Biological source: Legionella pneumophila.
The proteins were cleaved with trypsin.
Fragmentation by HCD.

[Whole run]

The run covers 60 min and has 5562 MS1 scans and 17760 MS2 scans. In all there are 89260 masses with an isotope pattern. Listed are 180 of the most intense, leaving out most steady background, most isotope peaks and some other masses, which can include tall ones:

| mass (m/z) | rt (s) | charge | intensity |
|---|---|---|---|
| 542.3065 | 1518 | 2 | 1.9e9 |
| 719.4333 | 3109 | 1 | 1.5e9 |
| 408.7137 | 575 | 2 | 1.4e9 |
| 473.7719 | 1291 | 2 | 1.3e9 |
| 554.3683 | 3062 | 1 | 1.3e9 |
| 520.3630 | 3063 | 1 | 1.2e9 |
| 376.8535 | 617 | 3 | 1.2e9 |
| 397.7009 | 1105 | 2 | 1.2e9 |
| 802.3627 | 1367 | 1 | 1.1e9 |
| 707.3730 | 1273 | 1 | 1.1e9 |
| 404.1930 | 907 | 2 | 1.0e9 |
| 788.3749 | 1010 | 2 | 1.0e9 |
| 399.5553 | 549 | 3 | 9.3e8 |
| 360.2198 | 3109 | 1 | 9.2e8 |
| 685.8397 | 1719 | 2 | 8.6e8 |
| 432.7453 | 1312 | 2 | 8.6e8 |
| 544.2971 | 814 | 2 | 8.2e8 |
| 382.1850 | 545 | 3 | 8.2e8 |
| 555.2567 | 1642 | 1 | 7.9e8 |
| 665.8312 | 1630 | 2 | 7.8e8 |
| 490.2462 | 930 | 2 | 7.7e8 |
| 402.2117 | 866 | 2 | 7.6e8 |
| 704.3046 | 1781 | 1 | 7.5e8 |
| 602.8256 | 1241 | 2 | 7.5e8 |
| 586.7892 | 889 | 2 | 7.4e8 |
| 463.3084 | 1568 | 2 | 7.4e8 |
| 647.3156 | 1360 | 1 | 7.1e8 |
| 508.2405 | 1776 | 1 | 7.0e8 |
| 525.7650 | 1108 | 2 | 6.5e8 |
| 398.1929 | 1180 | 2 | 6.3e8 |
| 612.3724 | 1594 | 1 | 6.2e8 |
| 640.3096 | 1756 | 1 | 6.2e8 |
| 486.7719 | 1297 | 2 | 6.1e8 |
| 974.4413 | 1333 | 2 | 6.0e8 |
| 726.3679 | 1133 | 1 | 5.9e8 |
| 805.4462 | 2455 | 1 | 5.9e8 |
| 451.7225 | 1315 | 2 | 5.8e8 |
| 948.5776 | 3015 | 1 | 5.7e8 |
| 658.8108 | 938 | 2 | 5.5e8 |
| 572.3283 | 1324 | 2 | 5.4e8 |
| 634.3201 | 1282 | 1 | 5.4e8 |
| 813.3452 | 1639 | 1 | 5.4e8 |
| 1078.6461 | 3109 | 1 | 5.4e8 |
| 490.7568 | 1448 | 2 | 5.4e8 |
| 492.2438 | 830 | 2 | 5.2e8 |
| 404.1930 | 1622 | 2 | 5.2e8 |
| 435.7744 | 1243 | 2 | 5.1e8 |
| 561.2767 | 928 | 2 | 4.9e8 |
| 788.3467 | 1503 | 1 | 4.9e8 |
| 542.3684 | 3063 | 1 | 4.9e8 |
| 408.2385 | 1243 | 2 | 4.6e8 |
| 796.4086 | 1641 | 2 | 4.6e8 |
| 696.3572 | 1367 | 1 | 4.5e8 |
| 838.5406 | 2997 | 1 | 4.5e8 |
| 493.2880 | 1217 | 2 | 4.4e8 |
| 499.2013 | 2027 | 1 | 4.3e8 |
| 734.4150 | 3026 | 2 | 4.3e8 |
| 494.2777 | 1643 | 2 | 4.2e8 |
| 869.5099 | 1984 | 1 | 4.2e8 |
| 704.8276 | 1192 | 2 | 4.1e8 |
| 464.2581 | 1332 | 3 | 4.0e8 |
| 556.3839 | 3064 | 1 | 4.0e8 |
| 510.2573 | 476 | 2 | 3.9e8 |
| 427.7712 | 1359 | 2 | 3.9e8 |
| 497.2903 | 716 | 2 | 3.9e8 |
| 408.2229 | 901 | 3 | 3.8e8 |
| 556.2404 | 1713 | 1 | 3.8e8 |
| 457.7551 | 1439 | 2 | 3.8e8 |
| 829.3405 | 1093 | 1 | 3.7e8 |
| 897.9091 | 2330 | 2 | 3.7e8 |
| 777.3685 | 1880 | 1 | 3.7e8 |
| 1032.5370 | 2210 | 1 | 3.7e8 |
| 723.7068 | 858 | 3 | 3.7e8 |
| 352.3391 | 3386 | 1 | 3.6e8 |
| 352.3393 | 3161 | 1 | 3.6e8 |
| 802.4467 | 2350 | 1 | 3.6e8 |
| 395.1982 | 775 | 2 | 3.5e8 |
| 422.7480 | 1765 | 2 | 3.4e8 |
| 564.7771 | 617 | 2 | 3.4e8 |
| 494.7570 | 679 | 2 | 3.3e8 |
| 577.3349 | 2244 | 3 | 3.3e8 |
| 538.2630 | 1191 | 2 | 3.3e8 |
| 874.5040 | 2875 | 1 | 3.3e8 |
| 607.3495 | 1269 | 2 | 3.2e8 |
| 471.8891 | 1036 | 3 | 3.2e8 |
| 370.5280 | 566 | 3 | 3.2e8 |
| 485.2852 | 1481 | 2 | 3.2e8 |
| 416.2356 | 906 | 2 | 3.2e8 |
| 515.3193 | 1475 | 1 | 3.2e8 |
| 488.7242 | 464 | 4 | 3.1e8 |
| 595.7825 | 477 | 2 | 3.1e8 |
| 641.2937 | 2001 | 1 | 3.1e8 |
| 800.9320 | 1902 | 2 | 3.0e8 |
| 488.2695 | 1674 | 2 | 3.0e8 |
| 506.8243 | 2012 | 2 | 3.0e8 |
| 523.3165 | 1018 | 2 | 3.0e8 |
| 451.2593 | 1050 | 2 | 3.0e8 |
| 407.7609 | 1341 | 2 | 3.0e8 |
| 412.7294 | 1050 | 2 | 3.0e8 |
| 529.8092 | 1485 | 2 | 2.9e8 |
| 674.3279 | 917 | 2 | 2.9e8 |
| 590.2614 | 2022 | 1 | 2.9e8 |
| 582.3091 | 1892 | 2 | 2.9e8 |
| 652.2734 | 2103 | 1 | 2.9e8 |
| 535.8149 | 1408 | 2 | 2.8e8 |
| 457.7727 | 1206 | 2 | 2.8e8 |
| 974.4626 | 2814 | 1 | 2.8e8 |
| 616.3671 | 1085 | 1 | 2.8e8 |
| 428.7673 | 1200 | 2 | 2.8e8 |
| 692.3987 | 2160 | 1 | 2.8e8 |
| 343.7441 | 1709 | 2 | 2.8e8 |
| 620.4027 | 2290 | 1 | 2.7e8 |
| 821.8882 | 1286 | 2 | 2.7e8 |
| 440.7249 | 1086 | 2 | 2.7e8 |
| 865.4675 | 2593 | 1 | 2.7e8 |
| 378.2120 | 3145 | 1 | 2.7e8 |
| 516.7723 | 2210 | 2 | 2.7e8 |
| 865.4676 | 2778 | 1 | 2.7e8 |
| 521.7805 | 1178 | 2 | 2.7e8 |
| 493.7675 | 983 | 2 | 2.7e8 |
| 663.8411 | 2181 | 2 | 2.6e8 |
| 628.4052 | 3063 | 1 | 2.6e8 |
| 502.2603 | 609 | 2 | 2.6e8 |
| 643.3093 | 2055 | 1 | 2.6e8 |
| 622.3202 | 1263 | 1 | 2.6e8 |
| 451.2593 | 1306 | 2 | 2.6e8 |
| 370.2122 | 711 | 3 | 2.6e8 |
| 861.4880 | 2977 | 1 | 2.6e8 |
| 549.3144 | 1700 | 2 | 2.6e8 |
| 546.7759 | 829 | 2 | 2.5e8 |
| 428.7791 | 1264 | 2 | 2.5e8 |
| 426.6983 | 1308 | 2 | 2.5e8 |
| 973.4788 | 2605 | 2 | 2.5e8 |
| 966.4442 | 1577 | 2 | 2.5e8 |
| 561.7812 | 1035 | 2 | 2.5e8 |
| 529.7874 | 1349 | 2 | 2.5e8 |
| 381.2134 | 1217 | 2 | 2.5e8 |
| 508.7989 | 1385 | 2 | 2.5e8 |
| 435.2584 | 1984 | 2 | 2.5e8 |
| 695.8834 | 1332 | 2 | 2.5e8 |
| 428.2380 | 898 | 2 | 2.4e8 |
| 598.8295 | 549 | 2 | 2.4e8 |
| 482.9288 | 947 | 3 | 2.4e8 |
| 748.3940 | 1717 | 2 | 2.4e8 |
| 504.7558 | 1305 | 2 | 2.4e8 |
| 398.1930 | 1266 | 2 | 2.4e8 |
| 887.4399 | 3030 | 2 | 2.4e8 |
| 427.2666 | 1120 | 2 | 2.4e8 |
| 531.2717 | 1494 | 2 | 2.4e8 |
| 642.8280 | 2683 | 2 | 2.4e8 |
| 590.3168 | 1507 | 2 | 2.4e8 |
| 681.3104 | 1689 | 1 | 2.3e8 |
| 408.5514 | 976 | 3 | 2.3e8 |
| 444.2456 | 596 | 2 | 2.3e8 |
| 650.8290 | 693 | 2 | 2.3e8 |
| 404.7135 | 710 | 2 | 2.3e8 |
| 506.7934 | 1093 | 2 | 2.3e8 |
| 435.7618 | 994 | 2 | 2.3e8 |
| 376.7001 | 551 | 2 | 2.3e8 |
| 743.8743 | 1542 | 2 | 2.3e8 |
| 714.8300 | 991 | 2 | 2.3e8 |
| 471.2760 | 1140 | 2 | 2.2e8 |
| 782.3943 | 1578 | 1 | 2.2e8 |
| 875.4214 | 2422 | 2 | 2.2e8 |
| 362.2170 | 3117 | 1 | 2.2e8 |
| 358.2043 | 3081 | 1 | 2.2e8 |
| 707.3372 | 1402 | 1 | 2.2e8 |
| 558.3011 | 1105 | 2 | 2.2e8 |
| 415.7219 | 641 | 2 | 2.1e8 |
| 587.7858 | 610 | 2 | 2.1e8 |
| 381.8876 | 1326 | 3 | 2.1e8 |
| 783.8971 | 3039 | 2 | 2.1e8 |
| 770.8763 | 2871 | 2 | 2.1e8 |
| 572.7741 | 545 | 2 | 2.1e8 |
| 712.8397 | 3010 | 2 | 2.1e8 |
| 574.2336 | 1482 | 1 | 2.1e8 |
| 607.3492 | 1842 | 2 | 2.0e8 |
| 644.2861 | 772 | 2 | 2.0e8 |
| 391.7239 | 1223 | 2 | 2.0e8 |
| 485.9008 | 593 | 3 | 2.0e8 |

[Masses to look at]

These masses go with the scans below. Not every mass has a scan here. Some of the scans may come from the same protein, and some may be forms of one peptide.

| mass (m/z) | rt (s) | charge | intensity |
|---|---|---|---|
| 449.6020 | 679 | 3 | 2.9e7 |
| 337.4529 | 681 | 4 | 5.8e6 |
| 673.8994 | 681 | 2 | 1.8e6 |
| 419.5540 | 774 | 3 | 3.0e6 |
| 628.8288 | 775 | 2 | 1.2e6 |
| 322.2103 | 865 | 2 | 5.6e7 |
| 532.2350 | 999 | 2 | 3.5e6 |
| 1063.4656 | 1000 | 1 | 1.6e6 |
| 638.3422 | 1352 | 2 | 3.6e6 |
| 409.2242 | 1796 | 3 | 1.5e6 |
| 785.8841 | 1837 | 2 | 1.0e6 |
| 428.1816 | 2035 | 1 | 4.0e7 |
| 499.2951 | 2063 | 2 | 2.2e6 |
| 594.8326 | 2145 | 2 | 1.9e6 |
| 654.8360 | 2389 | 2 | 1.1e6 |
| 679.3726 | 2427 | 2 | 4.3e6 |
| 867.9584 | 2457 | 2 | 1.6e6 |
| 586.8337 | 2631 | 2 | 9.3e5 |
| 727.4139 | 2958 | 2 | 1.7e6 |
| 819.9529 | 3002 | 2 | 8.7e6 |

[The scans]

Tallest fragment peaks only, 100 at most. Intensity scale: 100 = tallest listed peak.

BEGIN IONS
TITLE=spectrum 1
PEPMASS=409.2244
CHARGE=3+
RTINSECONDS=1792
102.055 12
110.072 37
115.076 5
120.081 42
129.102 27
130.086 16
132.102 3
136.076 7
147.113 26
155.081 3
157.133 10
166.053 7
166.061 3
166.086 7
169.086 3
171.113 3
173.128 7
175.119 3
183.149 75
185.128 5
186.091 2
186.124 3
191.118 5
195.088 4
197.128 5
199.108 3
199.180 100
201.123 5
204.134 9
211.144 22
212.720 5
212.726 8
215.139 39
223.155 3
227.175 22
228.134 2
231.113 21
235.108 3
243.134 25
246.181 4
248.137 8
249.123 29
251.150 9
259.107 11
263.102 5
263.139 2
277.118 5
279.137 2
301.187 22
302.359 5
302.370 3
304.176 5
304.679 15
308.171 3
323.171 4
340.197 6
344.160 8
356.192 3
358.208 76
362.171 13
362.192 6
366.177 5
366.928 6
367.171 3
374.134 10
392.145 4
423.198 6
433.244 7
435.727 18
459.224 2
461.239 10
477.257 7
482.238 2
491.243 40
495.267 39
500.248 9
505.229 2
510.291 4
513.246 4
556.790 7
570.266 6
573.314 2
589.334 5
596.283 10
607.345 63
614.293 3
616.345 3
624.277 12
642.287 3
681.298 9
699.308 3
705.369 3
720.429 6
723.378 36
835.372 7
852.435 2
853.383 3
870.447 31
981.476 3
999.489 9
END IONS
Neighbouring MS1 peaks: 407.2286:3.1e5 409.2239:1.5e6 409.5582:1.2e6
First choice: LLEFDLHGPGK (99%)
Peak annotations:
* 102.055 = immonium E
* 110.072 = immonium H
* 120.081 = immonium F
* 129.102 = y1-H2O
* 130.086 = y1-NH3
* 147.113 = y1
* 155.081 = GP internal
* 186.124 = y2-H2O
* 195.088 = HG internal
* 199.180 = a2
* 204.134 = y2
* 215.139 = LE-CO internal
* 223.155 = LH-CO internal
* 227.175 = b2
* 235.108 = FD-CO internal
* 243.134 = LE internal
* 248.137 = y5++
* 249.123 = EF-CO internal
* 251.150 = LH internal
* 259.107 = EF-H2O internal
* 263.102 = FD internal
* 277.118 = EF internal
* 301.187 = y3
* 304.679 = y6++
* 308.171 = LHG internal
* 340.197 = y4-H2O
* 358.208 = y4
* 362.192 = y7++
* 366.177 = DLH internal
* 374.134 = EFD-H2O internal
* 392.145 = EFD internal
* 423.198 = DLHG internal
* 435.727 = y8++
* 491.243 = y9-H2O++
* 495.267 = y5
* 500.248 = y9++
* 505.229 = LEFD internal
* 513.246 = FDLH internal
* 556.790 = y10++
* 705.369 = y7-H2O
* 723.378 = y7
* 852.435 = y8-H2O
* 870.447 = y8
* 981.476 = y9-H2O
* 999.489 = y9

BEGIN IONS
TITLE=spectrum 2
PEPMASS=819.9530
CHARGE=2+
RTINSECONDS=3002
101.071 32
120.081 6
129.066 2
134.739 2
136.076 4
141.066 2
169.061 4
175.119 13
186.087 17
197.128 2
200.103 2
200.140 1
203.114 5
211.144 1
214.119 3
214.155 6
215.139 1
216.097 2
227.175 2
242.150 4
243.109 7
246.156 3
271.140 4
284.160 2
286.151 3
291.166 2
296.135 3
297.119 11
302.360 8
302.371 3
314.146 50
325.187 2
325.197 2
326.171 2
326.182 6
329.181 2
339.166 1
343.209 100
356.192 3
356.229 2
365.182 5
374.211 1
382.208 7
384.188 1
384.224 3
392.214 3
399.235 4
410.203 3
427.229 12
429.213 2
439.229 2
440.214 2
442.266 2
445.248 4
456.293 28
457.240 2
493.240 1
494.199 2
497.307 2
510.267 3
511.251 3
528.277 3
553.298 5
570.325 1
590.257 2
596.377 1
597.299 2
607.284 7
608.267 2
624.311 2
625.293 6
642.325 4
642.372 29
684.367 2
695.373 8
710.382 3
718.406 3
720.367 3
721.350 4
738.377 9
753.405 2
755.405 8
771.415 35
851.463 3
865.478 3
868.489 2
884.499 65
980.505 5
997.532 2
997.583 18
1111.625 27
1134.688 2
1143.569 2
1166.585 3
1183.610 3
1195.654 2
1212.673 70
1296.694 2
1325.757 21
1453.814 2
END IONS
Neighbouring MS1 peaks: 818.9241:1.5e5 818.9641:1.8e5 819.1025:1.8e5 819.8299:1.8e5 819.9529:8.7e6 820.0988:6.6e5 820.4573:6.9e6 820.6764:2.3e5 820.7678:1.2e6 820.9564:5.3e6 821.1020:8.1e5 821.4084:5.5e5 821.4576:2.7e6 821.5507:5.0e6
First choice: ANQITNILEWIPAR (99%)
Peak annotations:
* 101.071 = immonium Q
* 169.061 = b2-NH3
* 175.119 = y1
* 186.087 = b2
* 197.128 = IT-H2O internal
* 211.144 = IP internal
* 214.155 = QI-CO internal
* 215.139 = IT internal
* 216.097 = TN internal
* 227.175 = IL internal
* 242.150 = QI internal
* 243.109 = NQ internal
* 246.156 = y2
* 286.151 = a3
* 296.135 = b3-H2O
* 297.119 = b3-NH3
* 314.146 = b3
* 325.197 = y3-H2O
* 326.182 = y3-NH3
* 329.181 = ITN internal
* 343.209 = y3
* 356.192 = NQI internal
* 399.235 = a4
* 410.203 = b4-NH3
* 427.229 = b4
* 429.213 = LEW internal
* 442.266 = ITNI internal
* 456.293 = y4
* 457.240 = NQIT internal
* 510.267 = b5-H2O
* 511.251 = b5-NH3
* 528.277 = b5
* 624.311 = b6-H2O
* 625.293 = b6-NH3
* 642.325 = b6
* 642.372 = y5
* 718.406 = y12-H2O++
* 738.377 = b7-NH3
* 753.405 = y6-H2O
* 755.405 = b7
* 771.415 = y6
* 851.463 = b8-NH3
* 868.489 = b8
* 884.499 = y7
* 980.505 = b9-NH3
* 997.532 = b9
* 997.583 = y8
* 1111.625 = y9
* 1166.585 = b10-NH3
* 1183.610 = b10
* 1195.654 = y10-NH3
* 1212.673 = y10
* 1296.694 = b11
* 1325.757 = y11
* 1453.814 = y12

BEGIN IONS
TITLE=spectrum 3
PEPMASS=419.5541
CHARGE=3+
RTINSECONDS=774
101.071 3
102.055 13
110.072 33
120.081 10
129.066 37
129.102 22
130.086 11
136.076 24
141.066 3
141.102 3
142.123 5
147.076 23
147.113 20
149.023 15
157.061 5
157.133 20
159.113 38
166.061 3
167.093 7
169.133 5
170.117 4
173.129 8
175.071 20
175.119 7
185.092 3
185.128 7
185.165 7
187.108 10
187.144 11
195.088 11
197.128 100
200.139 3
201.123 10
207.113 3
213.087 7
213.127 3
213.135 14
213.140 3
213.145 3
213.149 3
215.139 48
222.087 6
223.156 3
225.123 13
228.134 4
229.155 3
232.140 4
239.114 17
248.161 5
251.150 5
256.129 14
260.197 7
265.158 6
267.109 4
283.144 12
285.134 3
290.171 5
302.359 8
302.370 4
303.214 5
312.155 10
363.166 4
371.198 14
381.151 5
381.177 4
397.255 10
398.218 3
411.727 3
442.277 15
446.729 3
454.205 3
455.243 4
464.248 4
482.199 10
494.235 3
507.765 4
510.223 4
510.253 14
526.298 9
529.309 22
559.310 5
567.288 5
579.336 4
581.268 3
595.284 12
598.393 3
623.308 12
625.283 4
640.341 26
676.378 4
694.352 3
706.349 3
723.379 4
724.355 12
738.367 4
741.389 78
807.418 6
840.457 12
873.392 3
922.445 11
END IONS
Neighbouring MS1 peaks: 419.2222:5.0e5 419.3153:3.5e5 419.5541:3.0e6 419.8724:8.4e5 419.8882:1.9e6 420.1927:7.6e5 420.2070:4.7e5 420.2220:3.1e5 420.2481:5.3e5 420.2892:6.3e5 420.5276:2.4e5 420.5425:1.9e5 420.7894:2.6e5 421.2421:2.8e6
First choice: EISSVTNEHIK (99%)
Peak annotations:
* 102.055 = a1
* 110.072 = immonium H
* 129.102 = y1-H2O
* 130.086 = y1-NH3
* 147.113 = y1
* 215.139 = a2
* 225.123 = b2-H2O
* 260.197 = y2
* 312.155 = b3-H2O
* 371.198 = y6++
* 381.151 = NEH internal
* 397.255 = y3
* 411.727 = y7-H2O++
* 455.243 = y8-H2O++
* 464.248 = y8++
* 482.199 = TNEH internal
* 494.235 = NEHI internal
* 507.765 = y9++
* 526.298 = y4
* 640.341 = y5
* 723.379 = y6-H2O
* 724.355 = y6-NH3
* 741.389 = y6
* 840.457 = y7

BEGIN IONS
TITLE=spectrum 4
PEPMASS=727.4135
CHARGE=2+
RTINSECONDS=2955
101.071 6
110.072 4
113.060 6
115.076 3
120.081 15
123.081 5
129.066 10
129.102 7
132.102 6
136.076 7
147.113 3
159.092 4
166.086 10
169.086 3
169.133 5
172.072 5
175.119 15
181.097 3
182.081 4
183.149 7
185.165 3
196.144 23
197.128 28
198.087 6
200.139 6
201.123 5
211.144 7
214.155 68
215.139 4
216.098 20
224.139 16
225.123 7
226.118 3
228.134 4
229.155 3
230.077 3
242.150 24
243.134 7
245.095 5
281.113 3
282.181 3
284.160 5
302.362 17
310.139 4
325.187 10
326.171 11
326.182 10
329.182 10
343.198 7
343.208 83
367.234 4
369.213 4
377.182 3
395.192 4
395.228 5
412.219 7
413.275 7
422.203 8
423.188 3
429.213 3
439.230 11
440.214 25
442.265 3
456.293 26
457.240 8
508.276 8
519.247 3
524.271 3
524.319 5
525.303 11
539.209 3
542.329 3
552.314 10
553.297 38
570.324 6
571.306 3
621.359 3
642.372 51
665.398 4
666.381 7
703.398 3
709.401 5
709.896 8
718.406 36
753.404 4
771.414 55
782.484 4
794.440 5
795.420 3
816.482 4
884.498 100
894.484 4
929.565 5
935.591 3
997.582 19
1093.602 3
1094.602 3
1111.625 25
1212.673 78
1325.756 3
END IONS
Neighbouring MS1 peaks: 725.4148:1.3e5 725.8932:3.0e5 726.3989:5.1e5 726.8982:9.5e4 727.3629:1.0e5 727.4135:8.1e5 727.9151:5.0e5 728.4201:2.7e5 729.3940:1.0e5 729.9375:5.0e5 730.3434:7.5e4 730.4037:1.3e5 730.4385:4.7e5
Against scan 2, the neutral mass is about 185.08 Da lighter. Shared peaks include that scan's y3, y4, y5, y6, y7, y8, y10 and y11. Shifted by that mass: scan 2's b4 to 242.150 (b2 here), b5 to 343.198 (b3 here), b6 to 457.240 (b4 here), b7 to 570.324 (b5 here).
First choice: QITNILEWIPAR (99%)
Peak annotations:
* 101.071 = a1
* 159.092 = immonium W
* 175.119 = y1
* 183.149 = IP-CO internal
* 197.128 = IT-H2O internal
* 198.087 = TN-H2O internal
* 200.139 = NI-CO internal
* 211.144 = IP internal
* 214.155 = a2
* 215.139 = IT internal
* 216.098 = TN internal
* 224.139 = b2-H2O
* 225.123 = b2-NH3
* 228.134 = NI internal
* 242.150 = b2
* 243.134 = LE internal
* 282.181 = IPA internal
* 325.187 = b3-H2O
* 326.171 = b3-NH3
* 326.182 = y3-NH3
* 329.182 = ITN internal
* 343.198 = b3
* 343.208 = y3
* 429.213 = LEW internal
* 439.230 = b4-H2O
* 440.214 = b4-NH3
* 442.265 = ITNI internal
* 456.293 = y4
* 457.240 = b4
* 542.329 = a5
* 552.314 = b5-H2O
* 553.297 = b5-NH3
* 570.324 = b5
* 642.372 = y5
* 665.398 = b6-H2O
* 666.381 = b6-NH3
* 718.406 = p-H2O++
* 753.404 = y6-H2O
* 771.414 = y6
* 794.440 = b7-H2O
* 795.420 = b7-NH3
* 884.498 = y7
* 997.582 = y8
* 1093.602 = b9-H2O
* 1094.602 = b9-H2O 13C
* 1212.673 = y10
* 1325.756 = y11

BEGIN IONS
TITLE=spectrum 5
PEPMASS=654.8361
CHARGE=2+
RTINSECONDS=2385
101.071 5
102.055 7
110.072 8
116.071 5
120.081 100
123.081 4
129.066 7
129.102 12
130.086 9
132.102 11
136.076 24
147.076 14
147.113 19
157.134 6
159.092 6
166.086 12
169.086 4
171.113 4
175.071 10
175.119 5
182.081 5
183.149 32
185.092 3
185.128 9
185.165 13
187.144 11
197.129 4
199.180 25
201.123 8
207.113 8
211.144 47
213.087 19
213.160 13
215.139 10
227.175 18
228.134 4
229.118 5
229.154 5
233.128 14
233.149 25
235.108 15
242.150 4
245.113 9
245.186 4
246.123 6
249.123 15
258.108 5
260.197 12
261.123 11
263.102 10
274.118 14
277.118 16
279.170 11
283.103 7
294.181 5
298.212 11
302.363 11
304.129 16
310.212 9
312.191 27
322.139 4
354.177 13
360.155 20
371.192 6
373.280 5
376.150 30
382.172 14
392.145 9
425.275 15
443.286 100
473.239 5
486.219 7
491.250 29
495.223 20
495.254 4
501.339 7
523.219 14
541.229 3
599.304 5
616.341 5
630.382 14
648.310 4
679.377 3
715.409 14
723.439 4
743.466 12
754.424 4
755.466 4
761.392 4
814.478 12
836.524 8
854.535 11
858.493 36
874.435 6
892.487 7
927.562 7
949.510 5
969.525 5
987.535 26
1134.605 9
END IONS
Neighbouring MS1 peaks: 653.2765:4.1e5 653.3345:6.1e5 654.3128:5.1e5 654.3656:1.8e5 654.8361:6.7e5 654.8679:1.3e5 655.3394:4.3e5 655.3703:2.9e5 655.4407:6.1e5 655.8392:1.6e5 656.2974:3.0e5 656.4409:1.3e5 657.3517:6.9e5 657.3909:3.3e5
First choice: SSFEDIEQIIK (99%)
Peak annotations:
* 101.071 = immonium Q
* 102.055 = immonium E
* 120.081 = immonium F
* 129.102 = y1-H2O
* 130.086 = y1-NH3
* 147.076 = a2
* 147.113 = y1
* 175.071 = b2
* 260.197 = y2
* 304.129 = b3-H2O
* 322.139 = b3
* 371.192 = IEQ internal
* 373.280 = y3
* 392.145 = FED internal
* 486.219 = DIEQ internal
* 501.339 = y4
* 630.382 = y5
* 743.466 = y6
* 858.493 = y7
* 969.525 = y8-H2O
* 987.535 = y8
* 1134.605 = y9

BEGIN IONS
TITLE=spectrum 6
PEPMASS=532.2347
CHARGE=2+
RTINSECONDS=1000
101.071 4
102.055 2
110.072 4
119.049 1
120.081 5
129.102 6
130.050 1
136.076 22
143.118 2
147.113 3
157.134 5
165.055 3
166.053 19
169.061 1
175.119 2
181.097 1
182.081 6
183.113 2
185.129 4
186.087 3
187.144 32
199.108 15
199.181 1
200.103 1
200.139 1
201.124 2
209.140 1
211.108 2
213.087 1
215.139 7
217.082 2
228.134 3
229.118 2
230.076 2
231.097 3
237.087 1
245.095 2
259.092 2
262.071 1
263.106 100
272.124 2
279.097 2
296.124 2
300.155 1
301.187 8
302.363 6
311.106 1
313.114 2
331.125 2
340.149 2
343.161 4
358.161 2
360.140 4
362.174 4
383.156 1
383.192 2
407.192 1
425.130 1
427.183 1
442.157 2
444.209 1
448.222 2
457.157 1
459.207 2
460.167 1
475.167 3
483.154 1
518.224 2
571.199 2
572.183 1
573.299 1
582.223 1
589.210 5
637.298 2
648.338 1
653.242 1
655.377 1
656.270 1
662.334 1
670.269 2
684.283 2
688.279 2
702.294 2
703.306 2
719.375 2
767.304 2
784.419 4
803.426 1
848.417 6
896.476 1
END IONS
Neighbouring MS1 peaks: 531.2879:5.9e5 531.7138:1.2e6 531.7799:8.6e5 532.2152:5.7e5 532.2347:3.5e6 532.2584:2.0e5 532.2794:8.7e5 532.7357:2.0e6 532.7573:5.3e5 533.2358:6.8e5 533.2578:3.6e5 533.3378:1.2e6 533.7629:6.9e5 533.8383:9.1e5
First choice: INDTEEVPM[+15.9949] (99%)
Peak annotations:
* 102.055 = immonium E
* 166.053 = y1
* 199.108 = y2-CH4SO
* 200.139 = a2
* 211.108 = b2-NH3
* 228.134 = b2
* 245.095 = y2-H2O
* 263.106 = y2
* 313.114 = NDT-H2O internal
* 331.125 = NDT internal
* 340.149 = EEV-H2O internal
* 343.161 = b3
* 358.161 = EEV internal
* 360.140 = TEE internal
* 362.174 = y3
* 427.183 = b4-NH3
* 444.209 = b4
* 459.207 = TEEV internal
* 460.167 = NDTE internal
* 475.167 = DTEE internal
* 684.283 = b6-H2O
* 702.294 = b6

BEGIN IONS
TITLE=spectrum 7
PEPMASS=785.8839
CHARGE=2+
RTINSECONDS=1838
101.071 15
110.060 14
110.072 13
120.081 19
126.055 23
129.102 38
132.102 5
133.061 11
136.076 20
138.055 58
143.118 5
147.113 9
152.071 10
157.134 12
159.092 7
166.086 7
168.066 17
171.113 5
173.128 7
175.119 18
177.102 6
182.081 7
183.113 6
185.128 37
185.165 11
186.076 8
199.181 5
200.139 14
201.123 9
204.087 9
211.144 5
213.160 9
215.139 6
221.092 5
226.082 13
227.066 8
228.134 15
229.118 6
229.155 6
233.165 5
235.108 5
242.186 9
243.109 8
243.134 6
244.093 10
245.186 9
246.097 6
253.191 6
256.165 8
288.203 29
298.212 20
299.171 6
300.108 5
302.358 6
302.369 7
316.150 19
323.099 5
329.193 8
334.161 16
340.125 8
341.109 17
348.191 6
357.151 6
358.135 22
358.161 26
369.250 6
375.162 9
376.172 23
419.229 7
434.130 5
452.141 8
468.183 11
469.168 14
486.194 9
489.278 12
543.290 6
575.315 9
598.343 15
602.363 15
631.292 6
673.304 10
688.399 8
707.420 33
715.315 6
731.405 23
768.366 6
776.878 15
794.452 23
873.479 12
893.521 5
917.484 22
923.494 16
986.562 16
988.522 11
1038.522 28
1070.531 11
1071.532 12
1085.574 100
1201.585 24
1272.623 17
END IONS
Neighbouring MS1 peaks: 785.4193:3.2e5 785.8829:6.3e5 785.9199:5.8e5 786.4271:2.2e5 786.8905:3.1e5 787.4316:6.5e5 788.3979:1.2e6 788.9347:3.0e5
First choice: QDNQPAWEINSLR (99%)
Peak annotations:
* 101.071 = a1
* 159.092 = immonium W
* 175.119 = y1
* 226.082 = b2-H2O
* 227.066 = b2-NH3
* 244.093 = b2
* 288.203 = y2
* 340.125 = b3-H2O
* 341.109 = b3-NH3
* 358.135 = b3
* 468.183 = b4-H2O
* 469.168 = b4-NH3
* 486.194 = b4
* 489.278 = y4
* 543.290 = y9++
* 602.363 = y5
* 731.405 = y6
* 776.878 = p-H2O++
* 917.484 = y7
* 988.522 = y8
* 1085.574 = y9

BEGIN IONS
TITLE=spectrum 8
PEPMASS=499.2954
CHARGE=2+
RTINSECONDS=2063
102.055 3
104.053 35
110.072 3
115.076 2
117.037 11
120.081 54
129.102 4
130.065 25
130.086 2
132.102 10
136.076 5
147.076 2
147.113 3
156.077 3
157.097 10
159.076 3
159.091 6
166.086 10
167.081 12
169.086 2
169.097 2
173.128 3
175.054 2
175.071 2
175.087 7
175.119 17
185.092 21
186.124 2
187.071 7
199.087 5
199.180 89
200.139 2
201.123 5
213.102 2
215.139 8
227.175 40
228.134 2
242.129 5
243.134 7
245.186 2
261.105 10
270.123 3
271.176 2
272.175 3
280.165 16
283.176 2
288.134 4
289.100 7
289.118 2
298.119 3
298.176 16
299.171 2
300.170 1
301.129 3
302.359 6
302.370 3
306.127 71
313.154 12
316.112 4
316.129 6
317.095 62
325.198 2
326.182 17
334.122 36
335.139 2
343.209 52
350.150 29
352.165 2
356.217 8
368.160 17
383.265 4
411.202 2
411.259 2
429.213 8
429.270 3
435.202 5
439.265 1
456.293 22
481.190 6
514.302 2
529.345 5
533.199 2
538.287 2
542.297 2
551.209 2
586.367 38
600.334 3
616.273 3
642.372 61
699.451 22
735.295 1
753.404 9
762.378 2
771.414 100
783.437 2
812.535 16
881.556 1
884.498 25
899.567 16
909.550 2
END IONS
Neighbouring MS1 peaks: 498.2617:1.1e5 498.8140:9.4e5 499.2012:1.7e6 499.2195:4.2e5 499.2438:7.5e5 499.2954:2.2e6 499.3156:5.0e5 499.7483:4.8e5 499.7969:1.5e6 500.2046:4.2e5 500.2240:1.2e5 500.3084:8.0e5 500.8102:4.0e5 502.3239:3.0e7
Compared with scan 4, this peptide measures about 456.24 Da lighter. The peaks in common include scan 4's y1, y3, y4, y5, y6 and y7.
First choice: ILEWIPAR (99%)
Peak annotations:
* 102.055 = immonium E
* 159.091 = immonium W
* 175.119 = y1
* 199.180 = a2
* 227.175 = b2
* 325.198 = y3-H2O
* 326.182 = y3-NH3
* 343.209 = y3
* 356.217 = b3
* 411.202 = LEW-H2O internal
* 429.213 = LEW internal
* 439.265 = y4-NH3
* 456.293 = y4
* 514.302 = a4
* 542.297 = b4
* 642.372 = y5
* 753.404 = y6-H2O
* 771.414 = y6
* 884.498 = y7

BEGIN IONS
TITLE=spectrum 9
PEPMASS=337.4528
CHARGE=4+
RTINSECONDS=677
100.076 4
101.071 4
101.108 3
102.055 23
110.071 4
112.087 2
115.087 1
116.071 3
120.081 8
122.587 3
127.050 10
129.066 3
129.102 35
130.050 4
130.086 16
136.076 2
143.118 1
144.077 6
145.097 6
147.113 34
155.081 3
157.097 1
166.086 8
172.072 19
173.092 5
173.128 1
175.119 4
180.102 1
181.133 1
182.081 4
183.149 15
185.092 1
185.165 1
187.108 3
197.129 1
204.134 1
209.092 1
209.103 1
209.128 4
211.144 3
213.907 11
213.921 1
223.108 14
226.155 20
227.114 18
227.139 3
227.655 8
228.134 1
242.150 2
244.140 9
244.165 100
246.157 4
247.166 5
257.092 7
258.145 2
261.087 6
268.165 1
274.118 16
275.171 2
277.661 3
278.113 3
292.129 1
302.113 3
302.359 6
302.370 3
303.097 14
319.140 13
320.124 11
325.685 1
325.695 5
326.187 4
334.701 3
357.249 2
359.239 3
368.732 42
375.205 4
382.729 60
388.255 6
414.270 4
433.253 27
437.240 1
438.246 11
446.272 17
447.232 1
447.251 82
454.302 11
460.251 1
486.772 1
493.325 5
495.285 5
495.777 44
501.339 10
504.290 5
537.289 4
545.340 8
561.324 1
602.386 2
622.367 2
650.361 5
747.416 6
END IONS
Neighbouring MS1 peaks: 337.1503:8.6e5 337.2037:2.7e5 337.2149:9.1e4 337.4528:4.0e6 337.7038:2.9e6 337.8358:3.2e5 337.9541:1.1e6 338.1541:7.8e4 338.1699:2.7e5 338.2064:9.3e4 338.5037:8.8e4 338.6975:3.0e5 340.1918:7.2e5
First choice: SRPGRPIEPIPK (99%)
Peak annotations:
* 101.108 = immonium K
* 102.055 = immonium E
* 112.087 = immonium R-NH3
* 122.587 = y2++
* 129.102 = y1-H2O
* 130.086 = y1-NH3
* 147.113 = y1
* 155.081 = PG internal
* 183.149 = PI-CO internal
* 211.144 = PI internal
* 226.155 = y2-H2O
* 227.114 = b2-NH3
* 227.139 = y2-NH3
* 227.655 = y4++
* 244.140 = b2
* 244.165 = y2
* 277.661 = b5++
* 326.187 = b6++
* 357.249 = y3
* 382.729 = b7++
* 437.240 = PIEP internal
* 438.246 = b8-H2O++
* 447.251 = b8++
* 454.302 = y4
* 486.772 = b9-H2O++
* 495.777 = b9++
* 537.289 = b5-NH3
* 650.361 = PGRPIE internal

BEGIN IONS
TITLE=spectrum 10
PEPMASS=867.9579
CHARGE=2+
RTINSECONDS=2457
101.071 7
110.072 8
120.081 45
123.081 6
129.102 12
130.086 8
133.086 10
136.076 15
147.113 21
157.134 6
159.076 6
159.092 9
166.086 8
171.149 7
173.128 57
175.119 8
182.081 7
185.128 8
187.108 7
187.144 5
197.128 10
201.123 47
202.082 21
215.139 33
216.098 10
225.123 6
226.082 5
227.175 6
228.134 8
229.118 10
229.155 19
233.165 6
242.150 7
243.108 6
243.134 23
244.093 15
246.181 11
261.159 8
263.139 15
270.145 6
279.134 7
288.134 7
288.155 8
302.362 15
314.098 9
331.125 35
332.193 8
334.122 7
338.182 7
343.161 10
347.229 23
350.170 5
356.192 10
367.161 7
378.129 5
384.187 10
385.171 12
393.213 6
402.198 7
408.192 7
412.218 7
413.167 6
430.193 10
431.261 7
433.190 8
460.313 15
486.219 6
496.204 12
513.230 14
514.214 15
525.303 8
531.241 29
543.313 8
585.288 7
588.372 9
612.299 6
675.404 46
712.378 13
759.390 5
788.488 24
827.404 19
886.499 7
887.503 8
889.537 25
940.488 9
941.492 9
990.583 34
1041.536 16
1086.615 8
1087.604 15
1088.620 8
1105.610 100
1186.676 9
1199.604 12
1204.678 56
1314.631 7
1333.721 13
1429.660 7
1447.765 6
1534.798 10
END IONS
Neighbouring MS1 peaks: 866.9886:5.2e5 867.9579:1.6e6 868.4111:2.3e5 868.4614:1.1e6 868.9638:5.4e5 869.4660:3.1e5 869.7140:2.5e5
First choice: SLSNEVDTTISQLTVK (99%)
Peak annotations:
* 101.071 = immonium Q
* 129.102 = y1-H2O
* 130.086 = y1-NH3
* 147.113 = y1
* 173.128 = a2
* 187.144 = TI-CO internal
* 197.128 = TI-H2O internal
* 201.123 = b2
* 202.082 = SN internal
* 215.139 = TI internal
* 216.098 = SQ internal
* 226.082 = NE-H2O internal
* 229.118 = EV internal
* 229.155 = y2-NH3
* 242.150 = QL internal
* 244.093 = NE internal
* 246.181 = y2
* 270.145 = b3-H2O
* 288.155 = b3
* 331.125 = SNE internal
* 343.161 = NEV internal
* 347.229 = y3
* 384.187 = b4-H2O
* 385.171 = b4-NH3
* 402.198 = b4
* 430.193 = SNEV internal
* 460.313 = y4
* 513.230 = b5-H2O
* 514.214 = b5-NH3
* 531.241 = b5
* 588.372 = y5
* 612.299 = b6-H2O
* 675.404 = y6
* 759.390 = y14-NH3++
* 788.488 = y7
* 889.537 = y8
* 990.583 = y9
* 1087.604 = y10-H2O
* 1105.610 = y10
* 1186.676 = y11-H2O
* 1204.678 = y11
* 1333.721 = y12
* 1447.765 = y13
* 1534.798 = y14

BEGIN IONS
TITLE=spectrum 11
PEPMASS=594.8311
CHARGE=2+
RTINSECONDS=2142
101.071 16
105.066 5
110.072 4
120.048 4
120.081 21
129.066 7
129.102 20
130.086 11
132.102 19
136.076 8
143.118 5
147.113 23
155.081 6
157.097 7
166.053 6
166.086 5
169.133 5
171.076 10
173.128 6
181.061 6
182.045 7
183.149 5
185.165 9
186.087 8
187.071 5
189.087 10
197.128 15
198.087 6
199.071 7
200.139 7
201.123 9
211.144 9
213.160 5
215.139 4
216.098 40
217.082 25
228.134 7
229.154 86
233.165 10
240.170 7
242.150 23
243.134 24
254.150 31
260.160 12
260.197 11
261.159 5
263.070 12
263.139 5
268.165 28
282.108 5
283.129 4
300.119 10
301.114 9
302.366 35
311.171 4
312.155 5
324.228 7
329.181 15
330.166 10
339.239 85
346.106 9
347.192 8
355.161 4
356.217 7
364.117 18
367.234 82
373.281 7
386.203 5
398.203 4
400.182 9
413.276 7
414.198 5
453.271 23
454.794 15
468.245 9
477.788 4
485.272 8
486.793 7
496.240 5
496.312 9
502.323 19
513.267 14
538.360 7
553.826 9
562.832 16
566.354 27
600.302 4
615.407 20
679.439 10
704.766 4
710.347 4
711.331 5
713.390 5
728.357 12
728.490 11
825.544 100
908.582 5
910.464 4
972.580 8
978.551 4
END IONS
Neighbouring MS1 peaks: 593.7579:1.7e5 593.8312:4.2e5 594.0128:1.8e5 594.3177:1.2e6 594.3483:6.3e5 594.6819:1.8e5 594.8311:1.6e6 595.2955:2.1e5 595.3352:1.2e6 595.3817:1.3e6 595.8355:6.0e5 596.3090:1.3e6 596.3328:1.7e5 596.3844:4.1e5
First choice: TDM[+15.9949]PLIEIIK (99%)
Peak annotations:
* 129.102 = y1-H2O
* 130.086 = y1-NH3
* 147.113 = y1
* 189.087 = a2
* 199.071 = b2-H2O
* 217.082 = b2
* 260.197 = y2
* 300.119 = b3-CH4SO
* 324.228 = PLI internal
* 346.106 = b3-H2O
* 356.217 = LIE internal
* 364.117 = b3
* 373.281 = y3
* 413.276 = y7++
* 453.271 = PLIE internal
* 454.794 = y8-CH4SO++
* 477.788 = y8-H2O++
* 486.793 = y8++
* 502.323 = y4
* 562.832 = p-CH4SO++
* 566.354 = PLIEI internal
* 615.407 = y5
* 679.439 = PLIEII internal
* 728.490 = y6
* 825.544 = y7
* 908.582 = y8-CH4SO
* 972.580 = y8
* 978.551 = b9-CH4SO

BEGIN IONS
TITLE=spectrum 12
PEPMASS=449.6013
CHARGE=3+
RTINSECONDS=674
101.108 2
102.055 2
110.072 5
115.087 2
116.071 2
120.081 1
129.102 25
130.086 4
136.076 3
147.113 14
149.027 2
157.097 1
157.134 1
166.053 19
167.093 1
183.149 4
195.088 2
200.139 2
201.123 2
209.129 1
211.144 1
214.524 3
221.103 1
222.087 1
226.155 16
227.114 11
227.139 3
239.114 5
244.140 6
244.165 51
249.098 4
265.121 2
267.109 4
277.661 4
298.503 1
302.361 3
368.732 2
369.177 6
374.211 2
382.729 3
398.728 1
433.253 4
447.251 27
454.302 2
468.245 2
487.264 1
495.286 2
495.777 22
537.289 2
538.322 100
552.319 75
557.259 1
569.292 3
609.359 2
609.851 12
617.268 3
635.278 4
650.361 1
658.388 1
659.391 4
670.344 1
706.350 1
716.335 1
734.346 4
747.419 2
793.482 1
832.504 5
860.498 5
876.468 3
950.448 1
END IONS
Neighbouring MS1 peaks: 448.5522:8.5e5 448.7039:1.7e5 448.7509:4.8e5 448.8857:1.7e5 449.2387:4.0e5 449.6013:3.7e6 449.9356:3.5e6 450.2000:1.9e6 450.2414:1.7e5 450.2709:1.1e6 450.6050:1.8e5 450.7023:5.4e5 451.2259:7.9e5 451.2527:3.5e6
Same neutral mass as scan 9, at another charge and at about the same time. Recurring here: that scan's b2, b5++, b7++, b8++, b9++, y1, y2 and y4.
First choice: SRPGRPIEPIPK (99%)
Peak annotations:
* 101.108 = immonium K
* 102.055 = immonium E
* 129.102 = y1-H2O
* 130.086 = y1-NH3
* 147.113 = y1
* 183.149 = PI-CO internal
* 211.144 = PI internal
* 226.155 = y2-H2O
* 227.114 = b2-NH3
* 227.139 = y2-NH3
* 244.140 = b2
* 244.165 = y2
* 277.661 = b5++
* 382.729 = b7++
* 447.251 = b8++
* 454.302 = y4
* 487.264 = b9-NH3++
* 495.777 = b9++
* 537.289 = b5-NH3
* 552.319 = b10++
* 650.361 = PGRPIE internal
* 747.419 = b7-NH3
* 793.482 = y7
* 876.468 = b8-NH3

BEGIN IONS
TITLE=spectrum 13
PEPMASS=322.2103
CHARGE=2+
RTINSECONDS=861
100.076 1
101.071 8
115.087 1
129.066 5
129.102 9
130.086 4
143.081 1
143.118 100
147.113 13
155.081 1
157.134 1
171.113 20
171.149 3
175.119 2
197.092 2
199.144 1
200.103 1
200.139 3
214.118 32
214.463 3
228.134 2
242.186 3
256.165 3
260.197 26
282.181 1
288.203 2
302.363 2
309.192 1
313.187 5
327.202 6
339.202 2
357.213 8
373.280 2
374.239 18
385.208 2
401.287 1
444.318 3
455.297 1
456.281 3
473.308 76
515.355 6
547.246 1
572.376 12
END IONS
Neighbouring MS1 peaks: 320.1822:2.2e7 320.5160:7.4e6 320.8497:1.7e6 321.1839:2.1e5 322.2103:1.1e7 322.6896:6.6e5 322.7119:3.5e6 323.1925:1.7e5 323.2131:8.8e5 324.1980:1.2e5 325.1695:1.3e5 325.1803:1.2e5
First choice: none found

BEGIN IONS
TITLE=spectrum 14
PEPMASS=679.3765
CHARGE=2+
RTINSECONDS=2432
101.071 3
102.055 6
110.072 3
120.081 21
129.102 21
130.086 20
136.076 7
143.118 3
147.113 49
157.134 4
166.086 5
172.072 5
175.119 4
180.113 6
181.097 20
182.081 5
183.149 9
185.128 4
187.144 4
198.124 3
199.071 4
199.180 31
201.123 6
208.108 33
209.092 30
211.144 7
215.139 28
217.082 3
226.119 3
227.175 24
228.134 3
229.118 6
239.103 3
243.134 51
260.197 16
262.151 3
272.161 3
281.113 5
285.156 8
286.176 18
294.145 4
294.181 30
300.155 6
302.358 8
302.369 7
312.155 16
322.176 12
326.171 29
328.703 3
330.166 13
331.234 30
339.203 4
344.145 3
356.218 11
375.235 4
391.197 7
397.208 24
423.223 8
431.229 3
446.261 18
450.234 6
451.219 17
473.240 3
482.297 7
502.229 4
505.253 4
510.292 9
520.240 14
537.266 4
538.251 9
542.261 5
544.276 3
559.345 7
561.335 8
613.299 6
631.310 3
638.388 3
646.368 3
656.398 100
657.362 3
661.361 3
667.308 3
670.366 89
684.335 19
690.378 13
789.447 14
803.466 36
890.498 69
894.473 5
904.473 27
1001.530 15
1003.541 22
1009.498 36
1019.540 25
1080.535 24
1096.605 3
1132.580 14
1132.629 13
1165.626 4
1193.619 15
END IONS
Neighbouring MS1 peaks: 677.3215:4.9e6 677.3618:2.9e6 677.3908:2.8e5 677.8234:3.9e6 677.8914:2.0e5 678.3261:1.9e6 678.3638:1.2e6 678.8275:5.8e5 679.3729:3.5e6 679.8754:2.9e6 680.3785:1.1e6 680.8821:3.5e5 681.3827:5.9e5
First choice: QPLESFPLDALK (90%)
Peak annotations:
* 101.071 = a1
* 102.055 = immonium E
* 120.081 = immonium F
* 129.102 = y1-H2O
* 130.086 = y1-NH3
* 147.113 = y1
* 157.134 = AL-CO internal
* 183.149 = PL-CO internal
* 185.128 = AL internal
* 198.124 = a2
* 199.071 = ES-H2O internal
* 201.123 = LD-CO internal
* 208.108 = b2-H2O
* 209.092 = b2-NH3
* 211.144 = PL internal
* 215.139 = LE-CO internal
* 217.082 = ES internal
* 226.119 = b2
* 229.118 = LD internal
* 243.134 = LE internal
* 260.197 = y2
* 300.155 = LDA internal
* 312.155 = LES-H2O internal
* 322.176 = b3-NH3
* 326.171 = PLD internal
* 328.703 = y6++
* 330.166 = LES internal
* 331.234 = y3
* 339.203 = b3
* 397.208 = PLDA internal
* 446.261 = y4
* 450.234 = b4-H2O
* 451.219 = b4-NH3
* 473.240 = FPLD internal
* 510.292 = PLDAL internal
* 537.266 = b5-H2O
* 538.251 = b5-NH3
* 559.345 = y5
* 638.388 = y6-H2O
* 656.398 = y6
* 670.366 = p-H2O++
* 684.335 = b6-H2O
* 803.466 = y7
* 890.498 = y8
* 894.473 = b8-H2O
* 1001.530 = y9-H2O
* 1009.498 = b9-H2O
* 1019.540 = y9
* 1080.535 = b10-H2O
* 1132.629 = y10
* 1193.619 = b11-H2O

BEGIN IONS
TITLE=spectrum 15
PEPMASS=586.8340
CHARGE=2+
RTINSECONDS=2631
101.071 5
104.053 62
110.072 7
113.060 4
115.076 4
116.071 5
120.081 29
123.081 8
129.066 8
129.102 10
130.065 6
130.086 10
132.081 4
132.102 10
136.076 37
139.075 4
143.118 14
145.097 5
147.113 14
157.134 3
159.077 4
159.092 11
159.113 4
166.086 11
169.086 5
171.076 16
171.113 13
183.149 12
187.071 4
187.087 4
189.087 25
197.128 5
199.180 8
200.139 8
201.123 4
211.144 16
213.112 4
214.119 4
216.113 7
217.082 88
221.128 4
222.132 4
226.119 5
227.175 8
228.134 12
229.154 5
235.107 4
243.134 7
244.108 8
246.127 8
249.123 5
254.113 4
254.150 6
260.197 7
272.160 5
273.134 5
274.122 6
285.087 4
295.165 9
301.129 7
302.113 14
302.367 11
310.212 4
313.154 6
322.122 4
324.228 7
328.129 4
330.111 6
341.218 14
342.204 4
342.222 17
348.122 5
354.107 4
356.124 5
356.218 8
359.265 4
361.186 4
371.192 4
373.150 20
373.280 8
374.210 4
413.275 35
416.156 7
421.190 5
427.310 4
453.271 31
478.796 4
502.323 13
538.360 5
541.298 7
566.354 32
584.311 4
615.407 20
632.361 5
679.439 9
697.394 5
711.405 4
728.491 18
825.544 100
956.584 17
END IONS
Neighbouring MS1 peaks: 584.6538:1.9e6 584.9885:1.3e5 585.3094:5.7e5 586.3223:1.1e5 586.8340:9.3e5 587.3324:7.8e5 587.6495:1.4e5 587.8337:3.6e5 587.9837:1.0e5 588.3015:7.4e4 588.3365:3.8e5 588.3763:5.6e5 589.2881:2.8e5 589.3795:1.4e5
Against scan 11, the neutral mass is about 15.99 Da lighter. Recurring here: that scan's y1, y2, y3, y4, y5, y6, y7 and y7++. Shifted by that mass, divided by the ion's charge: that scan's b3 to 348.122, y8 to 956.584, y8++ to 478.796.
First choice: TDMPLIEIIK (99%)
Peak annotations:
* 104.053 = immonium M
* 129.102 = y1-H2O
* 130.086 = y1-NH3
* 147.113 = y1
* 189.087 = a2
* 217.082 = b2
* 260.197 = y2
* 324.228 = PLI internal
* 330.111 = b3-H2O
* 348.122 = b3
* 356.218 = LIE internal
* 373.280 = y3
* 413.275 = y7++
* 453.271 = PLIE internal
* 478.796 = y8++
* 502.323 = y4
* 566.354 = PLIEI internal
* 615.407 = y5
* 679.439 = PLIEII internal
* 728.491 = y6
* 825.544 = y7
* 956.584 = y8

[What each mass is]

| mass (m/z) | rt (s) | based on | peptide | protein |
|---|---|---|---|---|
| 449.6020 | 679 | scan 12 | SRPGRPIEPIPK | Pilus assembly protein PilP (A0AAN5PFN0) |
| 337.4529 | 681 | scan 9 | SRPGRPIEPIPK | Pilus assembly protein PilP (A0AAN5PFN0) |
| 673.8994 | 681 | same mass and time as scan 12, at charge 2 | SRPGRPIEPIPK | Pilus assembly protein PilP (A0AAN5PFN0) |
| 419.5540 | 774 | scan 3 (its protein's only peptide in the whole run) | EISSVTNEHIK | Transmembrane protein (A0AAN5PK01) (rests on one peptide) |
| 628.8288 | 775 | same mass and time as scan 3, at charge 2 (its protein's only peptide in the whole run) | EISSVTNEHIK | Transmembrane protein (A0AAN5PK01) (rests on one peptide) |
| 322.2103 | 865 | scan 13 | unknown | - |
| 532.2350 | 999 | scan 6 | INDTEEVPM[+15.9949] | Inner membrane protein AmpE (A0AAN5PEY7) |
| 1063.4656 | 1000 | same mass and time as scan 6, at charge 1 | INDTEEVPM[+15.9949] | Inner membrane protein AmpE (A0AAN5PEY7) |
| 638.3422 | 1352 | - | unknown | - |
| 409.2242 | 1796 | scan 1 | LLEFDLHGPGK | (2Fe-2S) ferredoxin domain-containing protein (A0AAP3MBK5) |
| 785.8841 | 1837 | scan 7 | QDNQPAWEINSLR | LPS export ABC transporter periplasmic protein LptC (Q5ZX94) |
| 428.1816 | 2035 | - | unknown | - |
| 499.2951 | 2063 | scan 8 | ILEWIPAR | Inner membrane protein AmpE (A0AAN5PEY7) |
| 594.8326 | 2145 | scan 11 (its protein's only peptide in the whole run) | TDM[+15.9949]PLIEIIK | Amino acid permease (A0AAN5T0G7) (rests on one peptide) |
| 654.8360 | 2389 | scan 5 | SSFEDIEQIIK | (2Fe-2S) ferredoxin domain-containing protein (A0AAP3MBK5) |
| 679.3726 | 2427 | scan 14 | QPLESFPLDALK | Pilus assembly protein PilP (A0AAN5PFN0) |
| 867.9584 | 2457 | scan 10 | SLSNEVDTTISQLTVK | LPS export ABC transporter periplasmic protein LptC (Q5ZX94) |
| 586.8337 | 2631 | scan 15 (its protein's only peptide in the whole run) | TDMPLIEIIK | Amino acid permease (A0AAN5T0G7) (rests on one peptide) |
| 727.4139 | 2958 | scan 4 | QITNILEWIPAR | Inner membrane protein AmpE (A0AAN5PEY7) |
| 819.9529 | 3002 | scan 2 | ANQITNILEWIPAR | Inner membrane protein AmpE (A0AAN5PEY7) |

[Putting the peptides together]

- Scans 1 and 5: 2 peptides of (2Fe-2S) ferredoxin domain-containing protein (O6C86_00195, A0AAP3MBK5). These scans cover residues 39-49 and 79-89 of its 105 residues.
- Scans 2, 4, 6 and 8: 4 peptides of Inner membrane protein AmpE (JBJ86_03340, A0AAN5PEY7). These scans cover residues 167-180 and 224-232 of its 259 residues.
- Scans 7 and 10: 2 peptides of LPS export ABC transporter periplasmic protein LptC (lpg0838, Q5ZX94). These scans cover residues 36-51 and 88-100 of its 189 residues.
- Scans 9, 12 and 14: 2 peptides of Pilus assembly protein PilP (JBJ86_05265, A0AAN5PFN0). These scans cover residues 60-71 and 111-122 of its 195 residues.